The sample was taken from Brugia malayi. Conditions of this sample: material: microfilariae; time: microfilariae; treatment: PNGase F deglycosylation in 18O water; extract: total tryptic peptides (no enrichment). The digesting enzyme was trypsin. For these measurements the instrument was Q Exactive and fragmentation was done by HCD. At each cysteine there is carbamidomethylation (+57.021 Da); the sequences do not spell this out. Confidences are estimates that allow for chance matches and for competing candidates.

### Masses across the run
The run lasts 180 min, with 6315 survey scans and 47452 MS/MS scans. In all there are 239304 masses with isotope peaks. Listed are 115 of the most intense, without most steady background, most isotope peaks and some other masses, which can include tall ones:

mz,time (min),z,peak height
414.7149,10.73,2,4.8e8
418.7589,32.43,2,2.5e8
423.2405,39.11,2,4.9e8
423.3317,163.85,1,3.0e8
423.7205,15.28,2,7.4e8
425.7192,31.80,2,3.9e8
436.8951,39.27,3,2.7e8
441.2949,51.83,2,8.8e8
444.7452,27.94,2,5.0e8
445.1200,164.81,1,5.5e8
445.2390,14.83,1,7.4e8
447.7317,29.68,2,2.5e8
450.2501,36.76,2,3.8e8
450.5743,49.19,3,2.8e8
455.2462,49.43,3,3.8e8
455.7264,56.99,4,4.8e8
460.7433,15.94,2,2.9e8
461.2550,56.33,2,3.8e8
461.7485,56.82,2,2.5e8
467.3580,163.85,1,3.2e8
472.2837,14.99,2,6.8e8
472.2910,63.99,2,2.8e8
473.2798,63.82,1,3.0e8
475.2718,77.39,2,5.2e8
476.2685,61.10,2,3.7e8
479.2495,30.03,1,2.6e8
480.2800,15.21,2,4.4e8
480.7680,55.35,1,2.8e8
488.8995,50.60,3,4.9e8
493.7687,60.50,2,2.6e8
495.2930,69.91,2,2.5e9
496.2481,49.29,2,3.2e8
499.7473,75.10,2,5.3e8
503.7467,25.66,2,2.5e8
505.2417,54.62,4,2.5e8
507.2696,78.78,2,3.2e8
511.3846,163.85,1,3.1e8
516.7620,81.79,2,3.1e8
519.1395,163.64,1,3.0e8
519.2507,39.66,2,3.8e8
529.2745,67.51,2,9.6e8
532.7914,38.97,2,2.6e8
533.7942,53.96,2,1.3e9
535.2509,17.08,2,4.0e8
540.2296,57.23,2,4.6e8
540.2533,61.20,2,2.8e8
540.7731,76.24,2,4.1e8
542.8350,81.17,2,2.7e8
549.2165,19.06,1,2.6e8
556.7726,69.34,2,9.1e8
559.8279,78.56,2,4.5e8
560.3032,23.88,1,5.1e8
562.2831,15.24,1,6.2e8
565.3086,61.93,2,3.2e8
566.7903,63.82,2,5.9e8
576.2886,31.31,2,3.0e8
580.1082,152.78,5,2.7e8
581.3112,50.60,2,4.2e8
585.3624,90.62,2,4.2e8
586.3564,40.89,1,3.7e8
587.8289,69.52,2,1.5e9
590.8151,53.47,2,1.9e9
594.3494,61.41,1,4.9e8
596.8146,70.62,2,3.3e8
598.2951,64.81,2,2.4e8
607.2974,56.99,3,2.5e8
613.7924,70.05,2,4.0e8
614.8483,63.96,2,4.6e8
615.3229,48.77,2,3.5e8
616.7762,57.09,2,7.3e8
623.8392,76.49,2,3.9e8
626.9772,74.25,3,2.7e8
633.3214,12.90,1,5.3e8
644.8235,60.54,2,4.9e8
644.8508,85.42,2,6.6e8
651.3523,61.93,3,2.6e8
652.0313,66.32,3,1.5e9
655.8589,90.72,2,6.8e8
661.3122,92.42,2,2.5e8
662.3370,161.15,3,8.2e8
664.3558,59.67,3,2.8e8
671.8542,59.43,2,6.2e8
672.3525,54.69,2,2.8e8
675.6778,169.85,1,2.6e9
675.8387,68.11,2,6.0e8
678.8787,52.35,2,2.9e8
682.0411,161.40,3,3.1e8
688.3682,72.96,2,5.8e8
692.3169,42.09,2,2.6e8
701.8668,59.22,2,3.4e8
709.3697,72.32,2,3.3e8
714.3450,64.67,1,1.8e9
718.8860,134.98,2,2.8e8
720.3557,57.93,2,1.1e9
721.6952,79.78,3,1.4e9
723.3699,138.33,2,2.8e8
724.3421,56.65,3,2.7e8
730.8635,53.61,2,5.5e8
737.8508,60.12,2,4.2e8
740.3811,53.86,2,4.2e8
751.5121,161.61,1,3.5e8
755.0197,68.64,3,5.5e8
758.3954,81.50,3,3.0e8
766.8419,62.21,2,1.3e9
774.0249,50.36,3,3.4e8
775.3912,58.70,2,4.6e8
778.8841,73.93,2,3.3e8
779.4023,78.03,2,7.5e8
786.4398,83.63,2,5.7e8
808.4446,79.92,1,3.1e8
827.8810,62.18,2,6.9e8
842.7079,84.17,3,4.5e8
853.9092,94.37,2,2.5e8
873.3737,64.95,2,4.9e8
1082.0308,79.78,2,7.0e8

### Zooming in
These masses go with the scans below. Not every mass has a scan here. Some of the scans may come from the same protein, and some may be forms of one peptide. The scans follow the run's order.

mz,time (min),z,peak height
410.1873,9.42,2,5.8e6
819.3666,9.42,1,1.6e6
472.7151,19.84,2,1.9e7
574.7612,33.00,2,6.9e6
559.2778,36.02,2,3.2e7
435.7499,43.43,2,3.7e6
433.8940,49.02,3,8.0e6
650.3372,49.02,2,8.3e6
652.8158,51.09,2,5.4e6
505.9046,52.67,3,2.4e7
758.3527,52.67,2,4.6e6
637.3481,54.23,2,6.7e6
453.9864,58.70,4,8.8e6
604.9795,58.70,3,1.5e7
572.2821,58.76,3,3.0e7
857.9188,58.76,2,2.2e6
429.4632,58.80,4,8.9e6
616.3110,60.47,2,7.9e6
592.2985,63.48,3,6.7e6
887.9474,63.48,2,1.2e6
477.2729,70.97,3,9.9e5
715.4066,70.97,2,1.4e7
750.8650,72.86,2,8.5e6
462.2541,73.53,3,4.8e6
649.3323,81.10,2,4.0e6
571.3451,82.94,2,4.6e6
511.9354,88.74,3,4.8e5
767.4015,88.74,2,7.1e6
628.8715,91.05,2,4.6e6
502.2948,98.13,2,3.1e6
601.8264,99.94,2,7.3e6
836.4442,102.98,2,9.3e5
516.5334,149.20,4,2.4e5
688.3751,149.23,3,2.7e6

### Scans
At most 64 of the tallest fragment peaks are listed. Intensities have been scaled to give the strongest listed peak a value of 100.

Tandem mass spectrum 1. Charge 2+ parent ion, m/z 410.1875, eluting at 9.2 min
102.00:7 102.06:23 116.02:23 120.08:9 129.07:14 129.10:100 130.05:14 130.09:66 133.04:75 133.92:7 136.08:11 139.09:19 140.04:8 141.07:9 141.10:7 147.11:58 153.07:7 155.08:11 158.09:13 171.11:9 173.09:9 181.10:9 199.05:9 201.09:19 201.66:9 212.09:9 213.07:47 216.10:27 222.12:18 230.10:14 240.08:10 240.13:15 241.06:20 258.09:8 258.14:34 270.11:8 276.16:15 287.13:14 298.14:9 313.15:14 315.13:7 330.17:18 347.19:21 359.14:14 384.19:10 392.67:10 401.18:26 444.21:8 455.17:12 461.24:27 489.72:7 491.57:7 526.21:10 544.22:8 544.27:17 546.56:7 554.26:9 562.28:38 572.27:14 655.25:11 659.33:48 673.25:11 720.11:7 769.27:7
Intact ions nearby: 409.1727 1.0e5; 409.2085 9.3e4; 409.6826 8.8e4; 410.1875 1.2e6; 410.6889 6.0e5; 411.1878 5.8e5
Rank 1: CPTNAEK
Confidence: secure
Alternative assignments: nothing close
Fragment ions: y1 at 147.11, y2 at 276.16, y3 at 347.19, y4 at 461.24, y5 at 562.28, y6 at 659.33, y6²⁺ at 330.17, b2 at 258.09, b3 at 359.14, b5 at 544.22, b6 at 673.25, y1-H2O at 129.10, y1-NH3 at 130.09, y2-H2O at 258.14, y4-NH3 at 444.21, y4-H2O²⁺ at 222.12, y5-H2O at 544.27, b2-H2O at 240.08, b4-H2O at 455.17, b5-H2O at 526.21, b6-H2O at 655.25, a1 at 133.04, a2 at 230.10, parent-H2O²⁺ at 401.18, int AE-CO at 173.09, int AE at 201.09, int TN at 216.10, int TNA at 287.13, int PTN at 313.15, int NAE at 315.13, int PTNA at 384.19, immonium E at 102.06

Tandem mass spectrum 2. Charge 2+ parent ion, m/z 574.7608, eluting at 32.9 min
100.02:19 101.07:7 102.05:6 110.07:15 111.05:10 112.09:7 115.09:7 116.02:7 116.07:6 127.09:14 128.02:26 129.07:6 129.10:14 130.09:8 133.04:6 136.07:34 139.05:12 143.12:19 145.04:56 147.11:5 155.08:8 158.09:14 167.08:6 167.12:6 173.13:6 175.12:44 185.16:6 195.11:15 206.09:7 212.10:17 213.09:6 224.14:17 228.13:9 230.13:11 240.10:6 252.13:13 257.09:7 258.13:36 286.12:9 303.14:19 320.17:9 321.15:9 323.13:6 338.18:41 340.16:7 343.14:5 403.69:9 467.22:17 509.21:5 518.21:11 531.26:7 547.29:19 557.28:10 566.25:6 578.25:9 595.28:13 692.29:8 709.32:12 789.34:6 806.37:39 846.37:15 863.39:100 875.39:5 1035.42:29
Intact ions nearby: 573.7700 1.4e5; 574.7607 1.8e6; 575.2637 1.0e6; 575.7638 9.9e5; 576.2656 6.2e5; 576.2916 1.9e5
Rank 1: unidentified

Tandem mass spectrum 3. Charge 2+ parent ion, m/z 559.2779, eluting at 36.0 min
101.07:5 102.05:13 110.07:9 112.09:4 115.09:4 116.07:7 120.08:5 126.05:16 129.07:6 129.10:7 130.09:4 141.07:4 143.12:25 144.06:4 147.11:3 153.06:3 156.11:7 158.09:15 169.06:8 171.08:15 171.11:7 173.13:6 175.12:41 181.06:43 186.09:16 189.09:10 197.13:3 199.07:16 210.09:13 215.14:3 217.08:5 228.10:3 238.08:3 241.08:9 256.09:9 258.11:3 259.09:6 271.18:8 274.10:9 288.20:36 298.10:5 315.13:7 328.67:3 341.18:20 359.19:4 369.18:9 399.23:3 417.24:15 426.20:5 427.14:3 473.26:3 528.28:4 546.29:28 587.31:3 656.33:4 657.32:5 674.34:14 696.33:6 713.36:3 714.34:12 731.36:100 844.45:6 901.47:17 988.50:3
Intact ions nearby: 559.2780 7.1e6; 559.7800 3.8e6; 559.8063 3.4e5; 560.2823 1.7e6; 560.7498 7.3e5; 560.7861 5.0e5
Rank 1: ESGLGQEELR
Confidence: secure
Alternative assignments: nothing close
Fragment ions: y1 at 175.12, y2 at 288.20, y3 at 417.24, y4 at 546.29, y5 at 674.34, y6 at 731.36, y7 at 844.45, y8 at 901.47, y9 at 988.50, b2 at 217.08, b3 at 274.10, y1-NH3 at 158.09, y2-NH3 at 271.18, y3-H2O at 399.23, y4-H2O at 528.28, y5-H2O at 656.33, y5-NH3 at 657.32, y5-H2O²⁺ at 328.67, y6-H2O at 713.36, y6-NH3 at 714.34, b2-H2O at 199.07, b3-H2O at 256.09, b4-H2O at 369.18, b5-H2O at 426.20, a1 at 102.05, a2 at 189.09, int GL-CO at 143.12, int GL at 171.11, int GQ at 186.09, int EE-H2O at 241.08, int QE at 258.11, int EE at 259.09, int GQE at 315.13, immonium Q at 101.07, immonium R-NH3 at 112.09

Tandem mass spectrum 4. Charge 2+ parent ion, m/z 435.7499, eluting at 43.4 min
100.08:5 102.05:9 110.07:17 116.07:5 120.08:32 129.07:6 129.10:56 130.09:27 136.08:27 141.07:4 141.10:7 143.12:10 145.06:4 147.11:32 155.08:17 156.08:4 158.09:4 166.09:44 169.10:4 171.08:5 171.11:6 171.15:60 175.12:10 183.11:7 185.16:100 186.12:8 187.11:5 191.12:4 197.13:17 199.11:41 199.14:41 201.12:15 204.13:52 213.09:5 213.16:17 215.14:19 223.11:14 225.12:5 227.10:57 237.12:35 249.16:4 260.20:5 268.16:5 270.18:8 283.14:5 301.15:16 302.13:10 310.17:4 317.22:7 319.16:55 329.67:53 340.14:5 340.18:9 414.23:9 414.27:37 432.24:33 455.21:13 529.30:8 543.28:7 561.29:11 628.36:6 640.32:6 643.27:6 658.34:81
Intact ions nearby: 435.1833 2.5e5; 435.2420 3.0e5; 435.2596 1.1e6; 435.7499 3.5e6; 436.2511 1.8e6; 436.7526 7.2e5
Rank 1: ELVDPGLK
Confidence: probable
Alternative assignments: nothing close
Fragment ions: y1 at 147.11, y2 at 260.20, y3 at 317.22, y4 at 414.27, y5 at 529.30, y6 at 628.36, y1-H2O at 129.10, y1-NH3 at 130.09, b2-H2O at 225.12, a1 at 102.05, a2 at 215.14

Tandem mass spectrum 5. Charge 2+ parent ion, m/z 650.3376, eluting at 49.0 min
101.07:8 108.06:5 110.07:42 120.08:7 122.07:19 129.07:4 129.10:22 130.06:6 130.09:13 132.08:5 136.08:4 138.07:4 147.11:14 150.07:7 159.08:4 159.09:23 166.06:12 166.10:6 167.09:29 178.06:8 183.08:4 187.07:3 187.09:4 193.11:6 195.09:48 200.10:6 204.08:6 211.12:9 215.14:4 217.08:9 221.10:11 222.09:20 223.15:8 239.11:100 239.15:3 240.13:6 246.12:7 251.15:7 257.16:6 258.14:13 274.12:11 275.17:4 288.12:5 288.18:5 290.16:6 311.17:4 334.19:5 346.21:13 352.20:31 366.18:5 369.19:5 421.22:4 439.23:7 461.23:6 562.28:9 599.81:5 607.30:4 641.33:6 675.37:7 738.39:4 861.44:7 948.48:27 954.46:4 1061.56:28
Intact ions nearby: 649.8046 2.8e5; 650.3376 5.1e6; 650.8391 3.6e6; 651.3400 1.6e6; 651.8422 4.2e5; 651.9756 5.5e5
Rank 1: THLSWLTDAQK
Confidence: secure
Alternative assignments: nothing close
Fragment ions: y1 at 147.11, y2 at 275.17, y3 at 346.21, y4 at 461.23, y5 at 562.28, y6 at 675.37, y7 at 861.44, y8 at 948.48, y9 at 1061.56, y10²⁺ at 599.81, b2 at 239.11, b3 at 352.20, b4 at 439.23, b6 at 738.39, b8 at 954.46, y1-H2O at 129.10, y1-NH3 at 130.09, y2-H2O at 257.16, y2-NH3 at 258.14, b2-H2O at 221.10, b3-H2O at 334.19, b4-H2O at 421.22, b5-H2O at 607.30, a2 at 211.12, parent-H2O²⁺ at 641.33, int DA-CO at 159.08, int DA at 187.07, int AQ at 200.10, int LT at 215.14, int TD at 217.08, int HL-CO at 223.15, int SW-CO at 246.12, int HL at 251.15, int SW at 274.12, int TDA at 288.12, immonium Q at 101.07, immonium H at 110.07, immonium W at 159.09

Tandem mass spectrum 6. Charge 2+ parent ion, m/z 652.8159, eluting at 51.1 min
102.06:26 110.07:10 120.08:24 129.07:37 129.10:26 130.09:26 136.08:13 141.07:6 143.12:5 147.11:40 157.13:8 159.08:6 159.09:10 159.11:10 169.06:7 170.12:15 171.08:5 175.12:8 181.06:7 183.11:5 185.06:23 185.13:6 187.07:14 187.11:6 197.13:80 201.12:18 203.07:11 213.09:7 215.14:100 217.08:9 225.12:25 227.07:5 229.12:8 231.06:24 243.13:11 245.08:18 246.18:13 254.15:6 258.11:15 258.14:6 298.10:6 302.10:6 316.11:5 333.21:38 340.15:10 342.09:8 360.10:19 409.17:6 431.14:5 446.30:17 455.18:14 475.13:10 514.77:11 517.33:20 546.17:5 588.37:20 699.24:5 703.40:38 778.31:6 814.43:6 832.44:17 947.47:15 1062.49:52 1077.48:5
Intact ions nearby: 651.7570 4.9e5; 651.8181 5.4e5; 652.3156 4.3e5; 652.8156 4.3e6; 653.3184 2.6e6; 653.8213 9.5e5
Rank 1: EIDDEDAALSVK
Confidence: secure
Alternative assignments: nothing close
Fragment ions: y1 at 147.11, y2 at 246.18, y3 at 333.21, y4 at 446.30, y5 at 517.33, y6 at 588.37, y7 at 703.40, y8 at 832.44, y9 at 947.47, y10 at 1062.49, b2 at 243.13, y1-H2O at 129.10, y1-NH3 at 130.09, y8-H2O at 814.43, b2-H2O at 225.12, b3-H2O at 340.15, b4-H2O at 455.18, b6-H2O at 699.24, a1 at 102.06, a2 at 215.14, int AL-CO at 157.13, int DA-CO at 159.08, int SV-CO at 159.11, int LS-H2O at 183.11, int AL at 185.13, int DA at 187.07, int SV at 187.11, int LS at 201.12, int DD-CO at 203.07, int DE-CO at 217.08, int DE-H2O at 227.07, int ID at 229.12, int DD at 231.06, int DE at 245.08, int DAA at 258.11, int EDA-H2O at 298.10, int EDA at 316.11, int DDE-H2O at 342.09, int DDE at 360.10, int DEDA at 431.14, int DDED at 475.13

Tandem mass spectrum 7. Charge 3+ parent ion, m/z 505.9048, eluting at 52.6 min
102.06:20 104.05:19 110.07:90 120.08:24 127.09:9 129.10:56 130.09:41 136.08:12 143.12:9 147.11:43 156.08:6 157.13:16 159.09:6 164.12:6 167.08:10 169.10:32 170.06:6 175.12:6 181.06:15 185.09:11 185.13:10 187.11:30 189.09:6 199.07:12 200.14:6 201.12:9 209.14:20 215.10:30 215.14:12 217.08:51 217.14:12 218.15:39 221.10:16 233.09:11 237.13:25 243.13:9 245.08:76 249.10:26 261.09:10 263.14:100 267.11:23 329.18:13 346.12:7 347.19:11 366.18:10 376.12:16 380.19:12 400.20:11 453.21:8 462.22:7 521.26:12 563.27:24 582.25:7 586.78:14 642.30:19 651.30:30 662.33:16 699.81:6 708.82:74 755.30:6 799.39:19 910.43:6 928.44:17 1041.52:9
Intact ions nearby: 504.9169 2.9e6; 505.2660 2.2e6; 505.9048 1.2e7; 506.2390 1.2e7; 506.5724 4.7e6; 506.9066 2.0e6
Rank 1: VDEMLEHVTDEAK
Confidence: secure
Alternative assignments: nothing close
Fragment ions: y1 at 147.11, y2 at 218.15, y3 at 347.19, y4 at 462.22, y5 at 563.27, y6 at 662.33, y7 at 799.39, y7²⁺ at 400.20, y8 at 928.44, y9 at 1041.52, y9²⁺ at 521.26, y10²⁺ at 586.78, y11²⁺ at 651.30, y12²⁺ at 708.82, b2 at 215.10, y1-H2O at 129.10, y1-NH3 at 130.09, y2-H2O at 200.14, y2-NH3 at 201.12, y3-H2O at 329.18, y8-H2O at 910.43, y11-H2O²⁺ at 642.30, y12-H2O²⁺ at 699.81, a2 at 187.11, int TD-CO at 189.09, int TD-H2O at 199.07, int HV-CO at 209.14, int LE-CO at 215.14, int TD at 217.08, int EM-CO at 233.09, int HV at 237.13, int LE at 243.13, int DE at 245.08, int EH-H2O at 249.10, int EM at 261.09, int EH at 267.11, int TDE at 346.12, int EHV at 366.18, int DEM at 376.12, int LEH at 380.19, int HVTD at 453.21, immonium E at 102.06, immonium M at 104.05, immonium H at 110.07

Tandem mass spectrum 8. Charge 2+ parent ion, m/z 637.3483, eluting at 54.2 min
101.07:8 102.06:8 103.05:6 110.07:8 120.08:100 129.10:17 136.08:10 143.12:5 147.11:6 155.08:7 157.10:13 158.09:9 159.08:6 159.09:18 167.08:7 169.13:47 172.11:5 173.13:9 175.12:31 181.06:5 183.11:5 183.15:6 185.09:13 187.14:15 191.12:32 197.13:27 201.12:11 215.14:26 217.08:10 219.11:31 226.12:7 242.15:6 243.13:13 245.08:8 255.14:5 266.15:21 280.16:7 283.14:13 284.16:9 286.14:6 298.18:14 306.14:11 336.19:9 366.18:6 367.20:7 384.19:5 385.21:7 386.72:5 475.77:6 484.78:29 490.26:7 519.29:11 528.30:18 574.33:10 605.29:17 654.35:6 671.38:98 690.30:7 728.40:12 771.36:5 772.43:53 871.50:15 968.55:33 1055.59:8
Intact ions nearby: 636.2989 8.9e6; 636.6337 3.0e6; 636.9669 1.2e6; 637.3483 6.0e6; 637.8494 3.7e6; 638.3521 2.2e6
Rank 1: FASPVTPGQTLR
Confidence: secure
Alternative assignments: nothing close
Fragment ions: y1 at 175.12, y5 at 574.33, y6 at 671.38, y6²⁺ at 336.19, y7 at 772.43, y7²⁺ at 386.72, y8 at 871.50, y9 at 968.55, y9²⁺ at 484.78, y10 at 1055.59, y10²⁺ at 528.30, b2 at 219.11, b3 at 306.14, y1-NH3 at 158.09, y6-NH3 at 654.35, y9-H2O²⁺ at 475.77, y10-H2O²⁺ at 519.29, a2 at 191.12, int PG at 155.08, int SP-CO at 157.10, int AS at 159.08, int SP-H2O at 167.08, int PV-CO at 169.13, int VT-CO at 173.13, int VT-H2O at 183.11, int SP at 185.09, int TL-CO at 187.14, int PV at 197.13, int VT at 201.12, int TL at 215.14, int SPV-H2O at 266.15, int PVT-H2O at 280.16, int PGQ at 283.14, int SPV at 284.16, int PVT at 298.18, int TPGQ at 384.19, int SPVT at 385.21, immonium Q at 101.07, immonium F at 120.08

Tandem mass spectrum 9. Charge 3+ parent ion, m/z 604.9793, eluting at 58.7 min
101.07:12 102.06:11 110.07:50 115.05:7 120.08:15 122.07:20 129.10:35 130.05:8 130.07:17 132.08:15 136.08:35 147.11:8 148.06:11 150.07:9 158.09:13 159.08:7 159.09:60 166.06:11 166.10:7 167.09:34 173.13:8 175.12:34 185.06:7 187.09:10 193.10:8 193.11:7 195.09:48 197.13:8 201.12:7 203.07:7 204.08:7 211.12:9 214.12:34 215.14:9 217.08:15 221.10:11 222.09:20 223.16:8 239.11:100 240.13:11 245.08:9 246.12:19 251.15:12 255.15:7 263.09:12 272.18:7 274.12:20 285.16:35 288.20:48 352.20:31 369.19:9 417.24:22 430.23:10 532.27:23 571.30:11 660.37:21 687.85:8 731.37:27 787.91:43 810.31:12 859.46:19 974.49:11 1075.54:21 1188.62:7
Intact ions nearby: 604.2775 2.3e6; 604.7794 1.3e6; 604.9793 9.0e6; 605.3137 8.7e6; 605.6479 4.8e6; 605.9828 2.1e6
Against scan 5, this peptide measures about 513.26 Da heavier. Recurring here: that scan's b2 and b3. Moved by the same mass: that scan's y1 to 660.37 (y5 here), y3 to 859.46 (y7 here), y4 to 974.49 (y8 here), y5 to 1075.54 (y9 here), y6 to 1188.62 (y10 here).
Rank 1: THLSWLTDAQKDEIR
Confidence: secure
Alternative assignments: nothing close
Fragment ions: y1 at 175.12, y2 at 288.20, y3 at 417.24, y4 at 532.27, y5 at 660.37, y7 at 859.46, y7²⁺ at 430.23, y8 at 974.49, y9 at 1075.54, y10 at 1188.62, y11²⁺ at 687.85, y12²⁺ at 731.37, y13²⁺ at 787.91, y14³⁺ at 571.30, b2 at 239.11, b3 at 352.20, y1-NH3 at 158.09, b2-H2O at 221.10, a2 at 211.12, int LS-CO at 173.13, int LT-H2O at 197.13, int LS at 201.12, int LT at 215.14, int TD at 217.08, int HL-CO at 223.16, int DE at 245.08, int SW-CO at 246.12, int HL at 251.15, int SW at 274.12, immonium Q at 101.07, immonium E at 102.06, immonium H at 110.07, immonium W at 159.09

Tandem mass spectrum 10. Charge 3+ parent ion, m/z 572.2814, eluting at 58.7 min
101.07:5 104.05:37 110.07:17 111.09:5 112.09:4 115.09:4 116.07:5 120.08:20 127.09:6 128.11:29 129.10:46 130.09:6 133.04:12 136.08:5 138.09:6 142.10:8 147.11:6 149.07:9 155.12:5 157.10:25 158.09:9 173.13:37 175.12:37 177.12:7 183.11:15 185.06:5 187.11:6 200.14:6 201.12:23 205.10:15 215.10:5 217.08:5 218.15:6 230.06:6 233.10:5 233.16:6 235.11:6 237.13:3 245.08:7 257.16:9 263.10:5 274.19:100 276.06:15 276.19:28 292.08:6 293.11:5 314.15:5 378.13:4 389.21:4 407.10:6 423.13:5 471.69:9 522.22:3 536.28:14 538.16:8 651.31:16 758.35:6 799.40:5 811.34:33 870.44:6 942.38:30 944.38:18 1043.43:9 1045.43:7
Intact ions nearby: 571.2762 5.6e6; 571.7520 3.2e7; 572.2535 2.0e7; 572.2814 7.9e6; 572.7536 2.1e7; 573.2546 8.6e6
Against scan 7, this peptide measures about 199.13 Da heavier. Shared peaks include that scan's y1, y2, y7 and y11²⁺.
Rank 1: AKVDEMLEHVTDEAK
Confidence: probable
Alternative assignments: nothing close
Fragment ions: y1 at 147.11, y2 at 218.15, y7 at 799.40, y11²⁺ at 651.31, y13²⁺ at 758.35, b2 at 200.14, y1-H2O at 129.10, y1-NH3 at 130.09, y2-NH3 at 201.12, b2-NH3 at 183.11, immonium M at 104.05, immonium H at 110.07
Likely also present: VTMCDFDVR, charge 2, m/z 571.75; its peaks: y1 at 175.12, y2 at 274.19, y3 at 389.21, y4 at 536.28, y6 at 811.34, y7 at 942.38, y8 at 1043.43

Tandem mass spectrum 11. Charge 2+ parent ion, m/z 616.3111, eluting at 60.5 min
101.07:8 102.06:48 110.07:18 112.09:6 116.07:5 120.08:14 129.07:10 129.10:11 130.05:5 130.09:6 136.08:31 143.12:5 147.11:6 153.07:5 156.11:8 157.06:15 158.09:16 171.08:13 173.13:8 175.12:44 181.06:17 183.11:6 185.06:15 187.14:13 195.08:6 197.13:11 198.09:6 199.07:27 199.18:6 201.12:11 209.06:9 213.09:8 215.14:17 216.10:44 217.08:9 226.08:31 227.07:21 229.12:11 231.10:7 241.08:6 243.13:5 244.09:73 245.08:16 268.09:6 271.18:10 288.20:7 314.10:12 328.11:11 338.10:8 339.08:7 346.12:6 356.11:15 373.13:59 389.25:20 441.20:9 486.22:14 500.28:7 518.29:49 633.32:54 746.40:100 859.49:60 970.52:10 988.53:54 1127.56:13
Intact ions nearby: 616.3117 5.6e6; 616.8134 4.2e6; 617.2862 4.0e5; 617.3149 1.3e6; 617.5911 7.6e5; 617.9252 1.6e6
Rank 1: NEEILDETLR
Confidence: secure
Alternative assignments: nothing close
Fragment ions: y1 at 175.12, y2 at 288.20, y3 at 389.25, y4 at 518.29, y5 at 633.32, y6 at 746.40, y7 at 859.49, y8 at 988.53, b2 at 244.09, b3 at 373.13, b4 at 486.22, y1-NH3 at 158.09, y2-NH3 at 271.18, y4-H2O at 500.28, y8-H2O at 970.52, b2-H2O at 226.08, b2-NH3 at 227.07, b3-NH3 at 356.11, a2 at 216.10, int TL-CO at 187.14, int TL-H2O at 197.13, int LD-CO at 201.12, int ET-H2O at 213.09, int TL at 215.14, int DE-CO at 217.08, int LD at 229.12, int ET at 231.10, int EI at 243.13, int DE at 245.08, int DET-H2O at 328.11, int DET at 346.12, immonium E at 102.06, immonium R-NH3 at 112.09

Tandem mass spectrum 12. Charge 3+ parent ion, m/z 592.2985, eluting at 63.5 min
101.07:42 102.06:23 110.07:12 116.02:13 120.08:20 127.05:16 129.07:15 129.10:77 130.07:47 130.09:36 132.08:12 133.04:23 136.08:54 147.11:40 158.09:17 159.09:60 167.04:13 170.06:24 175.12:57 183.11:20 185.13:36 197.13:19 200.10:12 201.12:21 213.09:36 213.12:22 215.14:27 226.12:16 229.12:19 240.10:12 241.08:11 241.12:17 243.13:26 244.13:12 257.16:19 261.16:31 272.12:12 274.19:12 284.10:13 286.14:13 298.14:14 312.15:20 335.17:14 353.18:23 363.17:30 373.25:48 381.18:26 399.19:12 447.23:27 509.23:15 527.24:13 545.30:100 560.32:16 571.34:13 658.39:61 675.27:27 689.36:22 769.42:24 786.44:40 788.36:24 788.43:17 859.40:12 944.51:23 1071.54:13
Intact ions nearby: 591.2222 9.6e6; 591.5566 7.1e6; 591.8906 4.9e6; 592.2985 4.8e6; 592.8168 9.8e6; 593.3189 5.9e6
Rank 1: KQEECLAQVEIWNK
Confidence: secure
Alternative assignments: nothing close
Fragment ions: y1 at 147.11, y2 at 261.16, y3 at 447.23, y4 at 560.32, y5 at 689.36, y6 at 788.43, b2 at 257.16, b5 at 675.27, b6 at 788.36, b7 at 859.40, y1-H2O at 129.10, y1-NH3 at 130.09, y2-NH3 at 244.13, b2-H2O²⁺ at 120.08, immonium Q at 101.07, immonium E at 102.06, immonium C(cam) at 133.04, immonium W at 159.09

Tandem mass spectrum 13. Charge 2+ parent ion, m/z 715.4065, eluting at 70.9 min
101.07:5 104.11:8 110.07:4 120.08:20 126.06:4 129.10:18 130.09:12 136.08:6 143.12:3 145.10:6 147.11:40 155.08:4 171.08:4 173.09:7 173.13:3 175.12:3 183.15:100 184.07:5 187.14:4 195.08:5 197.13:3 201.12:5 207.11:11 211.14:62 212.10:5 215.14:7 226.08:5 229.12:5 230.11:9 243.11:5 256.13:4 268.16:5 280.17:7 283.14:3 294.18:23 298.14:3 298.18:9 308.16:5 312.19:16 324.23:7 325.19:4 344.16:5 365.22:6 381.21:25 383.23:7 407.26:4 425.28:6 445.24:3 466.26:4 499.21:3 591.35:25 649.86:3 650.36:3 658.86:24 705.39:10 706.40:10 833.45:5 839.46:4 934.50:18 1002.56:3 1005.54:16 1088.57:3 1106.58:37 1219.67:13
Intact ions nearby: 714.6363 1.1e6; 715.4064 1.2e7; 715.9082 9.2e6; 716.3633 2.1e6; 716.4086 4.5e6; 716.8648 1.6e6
Rank 1: IPITATQNPISFK
Confidence: secure
Alternative assignments: nothing close
Fragment ions: y1 at 147.11, y2 at 294.18, y3 at 381.21, y5 at 591.35, y6 at 705.39, y7 at 833.45, y8 at 934.50, y9 at 1005.54, y10 at 1106.58, y11 at 1219.67, y12²⁺ at 658.86, b2 at 211.14, b3 at 324.23, b4 at 425.28, b8 at 839.46, y1-H2O at 129.10, y1-NH3 at 130.09, y10-H2O at 1088.57, y12-H2O²⁺ at 649.86, b4-H2O at 407.26, a2 at 183.15, parent-H2O²⁺ at 706.40, int TA-CO at 145.10, int TA-H2O at 155.08, int TA at 173.09, int IS-CO at 173.13, int IT-CO at 187.14, int IT-H2O at 197.13, int IS at 201.12, int NP at 212.10, int IT at 215.14, int TQ at 230.11, int QN at 243.11, int PIS-H2O at 280.17, int PIS at 298.18, int PIT at 312.19, int NPI at 325.19, int TQN at 344.16, int PITA at 383.23, int PISF at 445.24, immonium Q at 101.07, immonium F at 120.08, y12-H2O²⁺+i at 650.36

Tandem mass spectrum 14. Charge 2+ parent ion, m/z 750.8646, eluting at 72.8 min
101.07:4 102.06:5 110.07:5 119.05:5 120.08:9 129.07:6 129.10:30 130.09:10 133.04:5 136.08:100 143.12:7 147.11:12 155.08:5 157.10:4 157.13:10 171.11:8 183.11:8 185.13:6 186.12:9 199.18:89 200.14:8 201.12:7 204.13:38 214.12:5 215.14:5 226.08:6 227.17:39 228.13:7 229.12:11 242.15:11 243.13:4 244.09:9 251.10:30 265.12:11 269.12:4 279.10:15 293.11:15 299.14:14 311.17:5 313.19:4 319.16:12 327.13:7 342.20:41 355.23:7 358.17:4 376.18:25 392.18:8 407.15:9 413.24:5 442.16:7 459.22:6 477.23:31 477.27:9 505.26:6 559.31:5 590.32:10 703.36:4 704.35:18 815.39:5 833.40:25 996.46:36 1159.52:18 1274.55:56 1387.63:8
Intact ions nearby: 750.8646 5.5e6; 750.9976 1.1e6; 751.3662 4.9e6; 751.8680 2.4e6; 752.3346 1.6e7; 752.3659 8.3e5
Rank 1: ILDYYENLTGDGK
Confidence: secure
Alternative assignments: nothing close
Fragment ions: y1 at 147.11, y2 at 204.13, y3 at 319.16, y4 at 376.18, y5 at 477.23, y6 at 590.32, y7 at 704.35, y8 at 833.40, y9 at 996.46, y10 at 1159.52, y11 at 1274.55, y12 at 1387.63, b2 at 227.17, b3 at 342.20, b4 at 505.26, y1-H2O at 129.10, y1-NH3 at 130.09, y2-H2O at 186.12, y4-H2O at 358.17, y5-H2O at 459.22, y8-H2O at 815.39, a2 at 199.18, a4 at 477.27, int NL-CO at 200.14, int LD-CO at 201.12, int LT at 215.14, int EN-H2O at 226.08, int NL at 228.13, int LD at 229.12, int EN at 244.09, int DY-CO at 251.10, int YE-CO at 265.12, int DY at 279.10, int YE at 293.11, int YY-CO at 299.14, int YY at 327.13, int LDY at 392.18, int YEN at 407.15, int DYY at 442.16, immonium E at 102.06, immonium Y at 136.08

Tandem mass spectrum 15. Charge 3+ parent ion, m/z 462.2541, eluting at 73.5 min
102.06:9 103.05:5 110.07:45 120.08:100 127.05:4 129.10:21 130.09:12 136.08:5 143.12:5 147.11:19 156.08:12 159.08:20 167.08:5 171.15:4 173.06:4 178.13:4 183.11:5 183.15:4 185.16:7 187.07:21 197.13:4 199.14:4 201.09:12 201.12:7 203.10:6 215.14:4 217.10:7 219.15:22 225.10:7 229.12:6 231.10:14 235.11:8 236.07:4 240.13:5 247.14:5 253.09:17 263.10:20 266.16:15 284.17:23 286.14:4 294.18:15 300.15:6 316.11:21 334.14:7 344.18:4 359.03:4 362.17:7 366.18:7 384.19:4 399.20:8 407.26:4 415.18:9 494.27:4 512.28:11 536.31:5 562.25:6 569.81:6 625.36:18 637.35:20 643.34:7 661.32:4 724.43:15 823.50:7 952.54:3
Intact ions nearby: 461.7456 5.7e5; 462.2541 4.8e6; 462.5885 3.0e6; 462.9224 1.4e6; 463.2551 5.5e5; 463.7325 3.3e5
Rank 1: VFDAEVVILDHK
Confidence: secure
Alternative assignments: nothing close
Fragment ions: y1 at 147.11, y2 at 284.17, y3 at 399.20, y4 at 512.28, y5 at 625.36, y6 at 724.43, y7 at 823.50, y8 at 952.54, y10²⁺ at 569.81, y11²⁺ at 643.34, b2 at 247.14, b3 at 362.17, b5 at 562.25, b6 at 661.32, y1-H2O at 129.10, y1-NH3 at 130.09, y2-H2O at 266.16, y4-H2O at 494.27, a2 at 219.15, int DA-CO at 159.08, int VV-CO at 171.15, int DA at 187.07, int VV at 199.14, int AE at 201.09, int EV-CO at 201.12, int DH-CO at 225.10, int EV at 229.12, int FD-CO at 235.11, int DH at 253.09, int FD at 263.10, int AEV at 300.15, int DAE at 316.11, int FDA at 334.14, int LDH at 366.18, int DAEV at 415.18, immonium E at 102.06, immonium H at 110.07, immonium F at 120.08
Likely also present: DGLTEIFK, charge 2, m/z 461.75; its peaks: b2 at 173.06, b3 at 286.14, y2 at 294.18, y3 at 407.26, y4 at 536.31, y5 at 637.35

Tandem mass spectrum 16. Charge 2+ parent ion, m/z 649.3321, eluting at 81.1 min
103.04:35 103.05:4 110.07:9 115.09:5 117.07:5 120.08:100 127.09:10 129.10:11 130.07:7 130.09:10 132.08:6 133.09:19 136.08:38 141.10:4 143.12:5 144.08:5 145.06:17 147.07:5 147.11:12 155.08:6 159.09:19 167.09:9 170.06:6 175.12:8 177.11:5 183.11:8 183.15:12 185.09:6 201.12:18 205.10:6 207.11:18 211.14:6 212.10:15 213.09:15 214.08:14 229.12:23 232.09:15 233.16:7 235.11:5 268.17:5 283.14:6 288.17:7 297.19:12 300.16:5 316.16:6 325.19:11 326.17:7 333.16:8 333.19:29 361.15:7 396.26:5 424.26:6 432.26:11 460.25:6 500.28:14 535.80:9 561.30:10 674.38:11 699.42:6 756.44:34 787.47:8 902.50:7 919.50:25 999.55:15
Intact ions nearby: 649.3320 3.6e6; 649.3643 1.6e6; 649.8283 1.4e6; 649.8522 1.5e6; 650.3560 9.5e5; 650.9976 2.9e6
Rank 1: SGSFYGGPLVWK
Confidence: secure
Alternative assignments: nothing close
Fragment ions: y1 at 147.11, y2 at 333.19, y3 at 432.26, y6 at 699.42, y7 at 756.44, y8 at 919.50, y8²⁺ at 460.25, b2 at 145.06, b3 at 232.09, y1-H2O at 129.10, y1-NH3 at 130.09, y2-NH3 at 316.16, b3-H2O at 214.08, b4-H2O at 361.15, a2 at 117.07, int GP-CO at 127.09, int GP at 155.08, int PL-CO at 183.15, int SF-CO at 207.11, int PL at 211.14, int GGP at 212.10, int SF at 235.11, int GPL at 268.17, int GGPL at 325.19, immonium F at 120.08, immonium Y at 136.08, immonium W at 159.09

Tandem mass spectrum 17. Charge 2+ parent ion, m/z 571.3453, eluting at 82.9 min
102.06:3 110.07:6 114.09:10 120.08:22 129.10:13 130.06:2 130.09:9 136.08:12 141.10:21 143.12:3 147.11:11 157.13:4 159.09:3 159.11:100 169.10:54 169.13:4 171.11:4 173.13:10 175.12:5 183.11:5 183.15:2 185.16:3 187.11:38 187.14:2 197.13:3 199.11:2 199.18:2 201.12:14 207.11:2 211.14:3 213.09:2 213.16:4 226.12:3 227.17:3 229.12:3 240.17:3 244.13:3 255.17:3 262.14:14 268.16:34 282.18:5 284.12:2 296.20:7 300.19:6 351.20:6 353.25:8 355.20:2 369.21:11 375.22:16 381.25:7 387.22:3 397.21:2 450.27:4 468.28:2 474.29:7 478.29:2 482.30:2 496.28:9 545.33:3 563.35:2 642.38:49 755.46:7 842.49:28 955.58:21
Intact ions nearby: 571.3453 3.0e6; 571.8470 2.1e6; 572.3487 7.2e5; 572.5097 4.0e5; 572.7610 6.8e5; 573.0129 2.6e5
Rank 1: SVISIPAVLDK
Confidence: secure
Alternative assignments: nothing close
Fragment ions: y1 at 147.11, y2 at 262.14, y3 at 375.22, y4 at 474.29, y5 at 545.33, y6 at 642.38, y7 at 755.46, y8 at 842.49, y9 at 955.58, y9²⁺ at 478.29, b2 at 187.11, b3 at 300.19, b4 at 387.22, y1-H2O at 129.10, y1-NH3 at 130.09, y2-H2O at 244.13, b2-H2O at 169.10, b3-H2O at 282.18, b4-H2O at 369.21, b5-H2O at 482.30, a2 at 159.11, int AV-CO at 143.12, int AV at 171.11, int IS-CO at 173.13, int IS-H2O at 183.11, int IP-CO at 183.15, int VI-CO at 185.16, int IS at 201.12, int IP at 211.14, int VI at 213.16, int LD at 229.12, int PAV at 268.16, int IPAV at 381.25, int PAVLD at 496.28

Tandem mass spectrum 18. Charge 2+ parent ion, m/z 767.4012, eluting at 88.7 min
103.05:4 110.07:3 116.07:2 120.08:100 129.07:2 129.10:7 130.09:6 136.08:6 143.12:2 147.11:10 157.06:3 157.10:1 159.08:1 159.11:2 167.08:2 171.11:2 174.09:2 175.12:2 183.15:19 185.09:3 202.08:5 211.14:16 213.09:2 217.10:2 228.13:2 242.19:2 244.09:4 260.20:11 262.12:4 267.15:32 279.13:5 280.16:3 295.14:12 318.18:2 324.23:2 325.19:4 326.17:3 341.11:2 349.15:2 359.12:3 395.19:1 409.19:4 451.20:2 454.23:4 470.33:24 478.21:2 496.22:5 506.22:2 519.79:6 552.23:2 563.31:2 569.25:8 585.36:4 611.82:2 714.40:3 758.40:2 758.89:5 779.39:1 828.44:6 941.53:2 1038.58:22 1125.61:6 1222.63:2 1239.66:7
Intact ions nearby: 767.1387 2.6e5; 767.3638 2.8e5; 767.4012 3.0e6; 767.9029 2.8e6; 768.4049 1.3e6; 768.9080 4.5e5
Rank 1: FFNSPLNEDPIIK
Confidence: secure
Alternative assignments: nothing close
Fragment ions: y1 at 147.11, y2 at 260.20, y4 at 470.33, y5 at 585.36, y6 at 714.40, y7 at 828.44, y8 at 941.53, y9 at 1038.58, y9²⁺ at 519.79, y10 at 1125.61, y10²⁺ at 563.31, y11 at 1239.66, b2 at 295.14, b3 at 409.19, b4 at 496.22, y1-H2O at 129.10, y1-NH3 at 130.09, y2-H2O at 242.19, y11-NH3 at 1222.63, y11-NH3²⁺ at 611.82, b4-H2O at 478.21, a2 at 267.15, parent-H2O²⁺ at 758.40, parent-NH3²⁺ at 758.89, int SP-CO at 157.10, int SP-H2O at 167.08, int NS-CO at 174.09, int PL-CO at 183.15, int SP at 185.09, int NS at 202.08, int PL at 211.14, int DP at 213.09, int LN at 228.13, int NE at 244.09, int FN at 262.12, int PII at 324.23, int PLN at 325.19, int DPI at 326.17, int NED-H2O at 341.11, int FNS at 349.15, int NED at 359.12, int PLNE at 454.23, int PLNED at 569.25, immonium F at 120.08

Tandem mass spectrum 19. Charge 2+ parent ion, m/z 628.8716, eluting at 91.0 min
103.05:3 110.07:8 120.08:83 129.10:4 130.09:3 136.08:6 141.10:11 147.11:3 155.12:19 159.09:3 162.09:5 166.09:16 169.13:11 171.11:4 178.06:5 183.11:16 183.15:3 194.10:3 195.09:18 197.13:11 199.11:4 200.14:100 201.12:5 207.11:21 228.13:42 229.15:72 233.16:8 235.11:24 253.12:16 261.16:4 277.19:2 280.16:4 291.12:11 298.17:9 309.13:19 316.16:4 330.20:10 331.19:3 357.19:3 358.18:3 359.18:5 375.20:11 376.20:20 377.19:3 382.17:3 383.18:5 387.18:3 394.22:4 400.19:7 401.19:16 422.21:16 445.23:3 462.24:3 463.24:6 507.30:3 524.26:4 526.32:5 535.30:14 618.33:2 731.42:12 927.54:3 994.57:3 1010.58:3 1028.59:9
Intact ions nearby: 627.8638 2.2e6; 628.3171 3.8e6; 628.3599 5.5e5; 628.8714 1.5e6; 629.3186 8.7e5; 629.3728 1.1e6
Rank 1: GHNILPVPVTPL
Confidence: secure
Alternative assignments: nothing close
Fragment ions: y2 at 229.15, y3 at 330.20, y5 at 526.32, b2 at 195.09, b3 at 309.13, b4 at 422.21, b5 at 535.30, b7 at 731.42, b9 at 927.54, b10 at 1028.59, b3-H2O at 291.12, b10-H2O at 1010.58, a4 at 394.22, a5 at 507.30, int PVT-H2O at 280.16, int PVT at 298.17, immonium H at 110.07

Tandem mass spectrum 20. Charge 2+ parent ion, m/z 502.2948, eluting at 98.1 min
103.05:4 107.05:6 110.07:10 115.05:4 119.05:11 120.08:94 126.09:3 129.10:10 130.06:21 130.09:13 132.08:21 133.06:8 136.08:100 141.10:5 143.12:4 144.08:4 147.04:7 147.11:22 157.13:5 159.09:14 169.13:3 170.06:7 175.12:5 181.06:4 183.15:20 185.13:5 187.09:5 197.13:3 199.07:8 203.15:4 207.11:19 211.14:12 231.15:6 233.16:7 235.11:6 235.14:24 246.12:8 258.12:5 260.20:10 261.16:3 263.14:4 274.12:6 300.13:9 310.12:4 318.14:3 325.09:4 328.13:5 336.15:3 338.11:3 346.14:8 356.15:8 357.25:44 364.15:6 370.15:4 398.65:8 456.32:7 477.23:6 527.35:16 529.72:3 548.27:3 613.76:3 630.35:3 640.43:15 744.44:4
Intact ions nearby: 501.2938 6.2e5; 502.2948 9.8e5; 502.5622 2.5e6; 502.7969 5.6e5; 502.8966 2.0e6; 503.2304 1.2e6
Rank 1: [Acetyl]-SSFLAVPLK
Confidence: secure
Alternative assignments: nothing close
Fragment ions: y1 at 147.11, y2 at 260.20, y3 at 357.25, y4 at 456.32, y5 at 527.35, y6 at 640.43, b3 at 364.15, b4 at 477.23, b5 at 548.27, y1-H2O at 129.10, y1-NH3 at 130.09, b2-H2O at 199.07, b3-H2O at 346.14, a3 at 336.15, immonium F at 120.08

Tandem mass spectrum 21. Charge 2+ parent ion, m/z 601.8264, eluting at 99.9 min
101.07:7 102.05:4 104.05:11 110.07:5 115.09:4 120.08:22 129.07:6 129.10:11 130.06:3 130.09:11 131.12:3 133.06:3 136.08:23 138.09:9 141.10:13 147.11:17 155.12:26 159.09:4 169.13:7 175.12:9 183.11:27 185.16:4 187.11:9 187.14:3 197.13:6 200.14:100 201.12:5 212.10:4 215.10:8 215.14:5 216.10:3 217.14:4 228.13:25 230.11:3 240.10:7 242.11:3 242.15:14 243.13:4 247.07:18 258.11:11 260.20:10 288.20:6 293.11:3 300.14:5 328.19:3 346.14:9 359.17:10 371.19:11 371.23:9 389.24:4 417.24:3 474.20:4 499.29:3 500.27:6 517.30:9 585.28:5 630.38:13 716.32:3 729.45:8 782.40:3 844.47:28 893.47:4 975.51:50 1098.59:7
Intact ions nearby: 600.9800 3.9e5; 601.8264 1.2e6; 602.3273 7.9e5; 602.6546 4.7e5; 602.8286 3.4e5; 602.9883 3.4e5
Rank 1: NLMDVIQEIK
Confidence: secure
Alternative assignments: nothing close
Fragment ions: y1 at 147.11, y2 at 260.20, y3 at 389.24, y4 at 517.30, y5 at 630.38, y6 at 729.45, y7 at 844.47, y8 at 975.51, b2 at 228.13, b3 at 359.17, b4 at 474.20, y1-H2O at 129.10, y1-NH3 at 130.09, y3-H2O at 371.23, y4-H2O at 499.29, y4-NH3 at 500.27, a2 at 200.14, int DV-CO at 187.11, int DV at 215.10, int EI-CO at 215.14, int QE-CO at 230.11, int QE-H2O at 240.10, int IQ at 242.15, int EI at 243.13, int MD at 247.07, int QE at 258.11, int DVI at 328.19, int MDV at 346.14, int IQE at 371.19, immonium Q at 101.07, immonium E at 102.05, immonium M at 104.05

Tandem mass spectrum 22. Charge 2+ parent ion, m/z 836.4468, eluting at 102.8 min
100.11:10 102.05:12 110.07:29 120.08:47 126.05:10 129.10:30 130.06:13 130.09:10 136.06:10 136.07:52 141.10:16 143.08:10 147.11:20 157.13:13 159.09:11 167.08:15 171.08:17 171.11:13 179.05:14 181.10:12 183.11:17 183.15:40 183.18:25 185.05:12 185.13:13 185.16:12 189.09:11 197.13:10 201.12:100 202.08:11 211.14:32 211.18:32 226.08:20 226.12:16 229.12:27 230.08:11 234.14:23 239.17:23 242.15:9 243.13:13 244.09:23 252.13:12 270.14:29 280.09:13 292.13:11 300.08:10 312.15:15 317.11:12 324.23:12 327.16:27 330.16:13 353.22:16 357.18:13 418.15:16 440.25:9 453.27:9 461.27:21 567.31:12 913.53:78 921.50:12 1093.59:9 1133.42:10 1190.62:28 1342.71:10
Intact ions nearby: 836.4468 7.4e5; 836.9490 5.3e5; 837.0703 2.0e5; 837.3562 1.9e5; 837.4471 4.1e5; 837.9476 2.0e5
Rank 1: DLTSNDLPLLENISK
Confidence: probable
Alternative assignments: nothing close
Fragment ions: y1 at 147.11, y2 at 234.14, y4 at 461.27, y8 at 913.53, y12 at 1342.71, b2 at 229.12, b3 at 330.16, y1-H2O at 129.10, y1-NH3 at 130.09, b3-H2O at 312.15, a2 at 201.12, int SND at 317.11, int LPL at 324.23, int LEN at 357.18, int TSND at 418.15, int PLLE at 453.27, int PLLEN at 567.31, immonium E at 102.05

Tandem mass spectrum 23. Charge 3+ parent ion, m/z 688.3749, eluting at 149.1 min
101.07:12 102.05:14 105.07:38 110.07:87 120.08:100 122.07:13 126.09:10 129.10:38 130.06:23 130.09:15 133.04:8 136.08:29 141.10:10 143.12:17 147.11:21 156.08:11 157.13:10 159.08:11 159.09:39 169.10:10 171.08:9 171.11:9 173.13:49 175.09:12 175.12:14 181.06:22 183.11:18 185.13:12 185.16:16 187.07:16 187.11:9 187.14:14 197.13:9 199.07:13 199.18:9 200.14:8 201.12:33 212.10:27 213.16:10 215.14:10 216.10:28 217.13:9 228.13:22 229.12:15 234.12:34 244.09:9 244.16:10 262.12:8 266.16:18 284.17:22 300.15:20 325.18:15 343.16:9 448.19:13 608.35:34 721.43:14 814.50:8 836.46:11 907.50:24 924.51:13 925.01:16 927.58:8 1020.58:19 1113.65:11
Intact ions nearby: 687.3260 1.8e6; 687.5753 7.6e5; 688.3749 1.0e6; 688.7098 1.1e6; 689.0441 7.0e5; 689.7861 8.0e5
Rank 1: SQGGIDALTSLIADLPNIHK
Confidence: probable
Alternative assignments: nothing close
Fragment ions: y1 at 147.11, y2 at 284.17, y5 at 608.35, y6 at 721.43, y7 at 836.46, y8 at 907.50, y9 at 1020.58, y18²⁺ at 924.51, b2 at 216.10, y1-H2O at 129.10, y1-NH3 at 130.09, y2-H2O at 266.16, b2-NH3 at 199.07, int GGI at 228.13, int IDA at 300.15, int LPN at 325.18, int GGID at 343.16, immonium Q at 101.07, immonium H at 110.07, y18²⁺+i at 925.01

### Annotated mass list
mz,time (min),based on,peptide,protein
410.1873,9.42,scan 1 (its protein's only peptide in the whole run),CPTNAEK,Bm-CPL-3 (rests on one peptide)
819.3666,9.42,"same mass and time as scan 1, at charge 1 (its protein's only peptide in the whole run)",CPTNAEK,Bm-CPL-3 (rests on one peptide)
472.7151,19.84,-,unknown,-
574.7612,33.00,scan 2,unknown,-
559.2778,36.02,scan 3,ESGLGQEELR,Bma-npa-1
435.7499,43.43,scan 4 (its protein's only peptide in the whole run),ELVDPGLK,Bm4678 (rests on one peptide)
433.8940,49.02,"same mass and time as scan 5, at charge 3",THLSWLTDAQK,Bma-npa-1
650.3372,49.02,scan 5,THLSWLTDAQK,Bma-npa-1
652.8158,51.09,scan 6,EIDDEDAALSVK,bma-erfa-3
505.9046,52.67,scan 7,VDEMLEHVTDEAK,Bma-npa-1
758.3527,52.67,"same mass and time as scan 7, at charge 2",VDEMLEHVTDEAK,Bma-npa-1
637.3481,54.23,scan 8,FASPVTPGQTLR,bma-maoc-1
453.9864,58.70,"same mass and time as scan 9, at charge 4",THLSWLTDAQKDEIR,Bma-npa-1
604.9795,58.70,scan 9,THLSWLTDAQKDEIR,Bma-npa-1
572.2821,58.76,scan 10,AKVDEMLEHVTDEAK,Bma-npa-1
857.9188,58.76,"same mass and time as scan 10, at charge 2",AKVDEMLEHVTDEAK,Bma-npa-1
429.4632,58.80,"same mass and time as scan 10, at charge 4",AKVDEMLEHVTDEAK,Bma-npa-1
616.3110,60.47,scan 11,NEEILDETLR,Bma-alx-1
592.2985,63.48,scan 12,KQEECLAQVEIWNK,Bma-alx-1
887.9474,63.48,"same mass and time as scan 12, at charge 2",KQEECLAQVEIWNK,Bma-alx-1
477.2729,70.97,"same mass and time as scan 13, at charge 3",IPITATQNPISFK,Bma-alx-1
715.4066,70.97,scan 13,IPITATQNPISFK,Bma-alx-1
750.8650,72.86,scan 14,ILDYYENLTGDGK,Bma-npa-1
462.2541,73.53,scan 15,VFDAEVVILDHK,bma-erfa-3
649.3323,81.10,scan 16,SGSFYGGPLVWK,bma-nduf-11
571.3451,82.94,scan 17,SVISIPAVLDK,bma-maoc-1
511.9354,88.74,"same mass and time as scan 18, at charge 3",FFNSPLNEDPIIK,bma-nduf-11
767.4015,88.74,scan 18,FFNSPLNEDPIIK,bma-nduf-11
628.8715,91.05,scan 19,GHNILPVPVTPL,bma-nduf-11
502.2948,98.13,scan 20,[Acetyl]-SSFLAVPLK,Bma-alx-1
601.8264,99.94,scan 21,NLMDVIQEIK,Bma-alx-1
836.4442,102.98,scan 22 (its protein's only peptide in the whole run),DLTSNDLPLLENISK,Bma-dcs-1 (rests on one peptide)
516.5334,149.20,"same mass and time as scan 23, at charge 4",SQGGIDALTSLIADLPNIHK,Bma-alx-1
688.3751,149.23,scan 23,SQGGIDALTSLIADLPNIHK,Bma-alx-1

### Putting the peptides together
- Scans 3, 5, 7, 9, 10 and 14: 6 peptides of Polyprotein allergen nematode domain-containing protein (Bma-npa-1, A0A4E9FPK7). These scans cover residues 628-642, 658-670 and 702-726 of its 3265 residues.
- Scans 6 and 15: 2 peptides of BMA-ERFA-3 (bma-erfa-3, A0A0H5SCL8). These scans cover residues 183-194 and 557-568 of its 659 residues.
- Scans 8 and 17: 2 peptides of BMA-MAOC-1 (bma-maoc-1, A0A0J9XM38). These scans cover residues 100-110 and 241-252 of its 309 residues.
- Scans 11, 12, 13, 20, 21 and 23: 6 peptides of BMA-ALX-1 (Bma-alx-1, A0A0K0JIH7). These scans cover residues 2-10, 82-94, 429-448, 450-459, 557-566 and 624-637 of its 858 residues.
- Scans 16, 18 and 19: 3 peptides of Bm1823, isoform a (bma-nduf-11, A0A0H5SMF3). These scans cover residues 167-179, 201-212 and 305-316 of its 331 residues.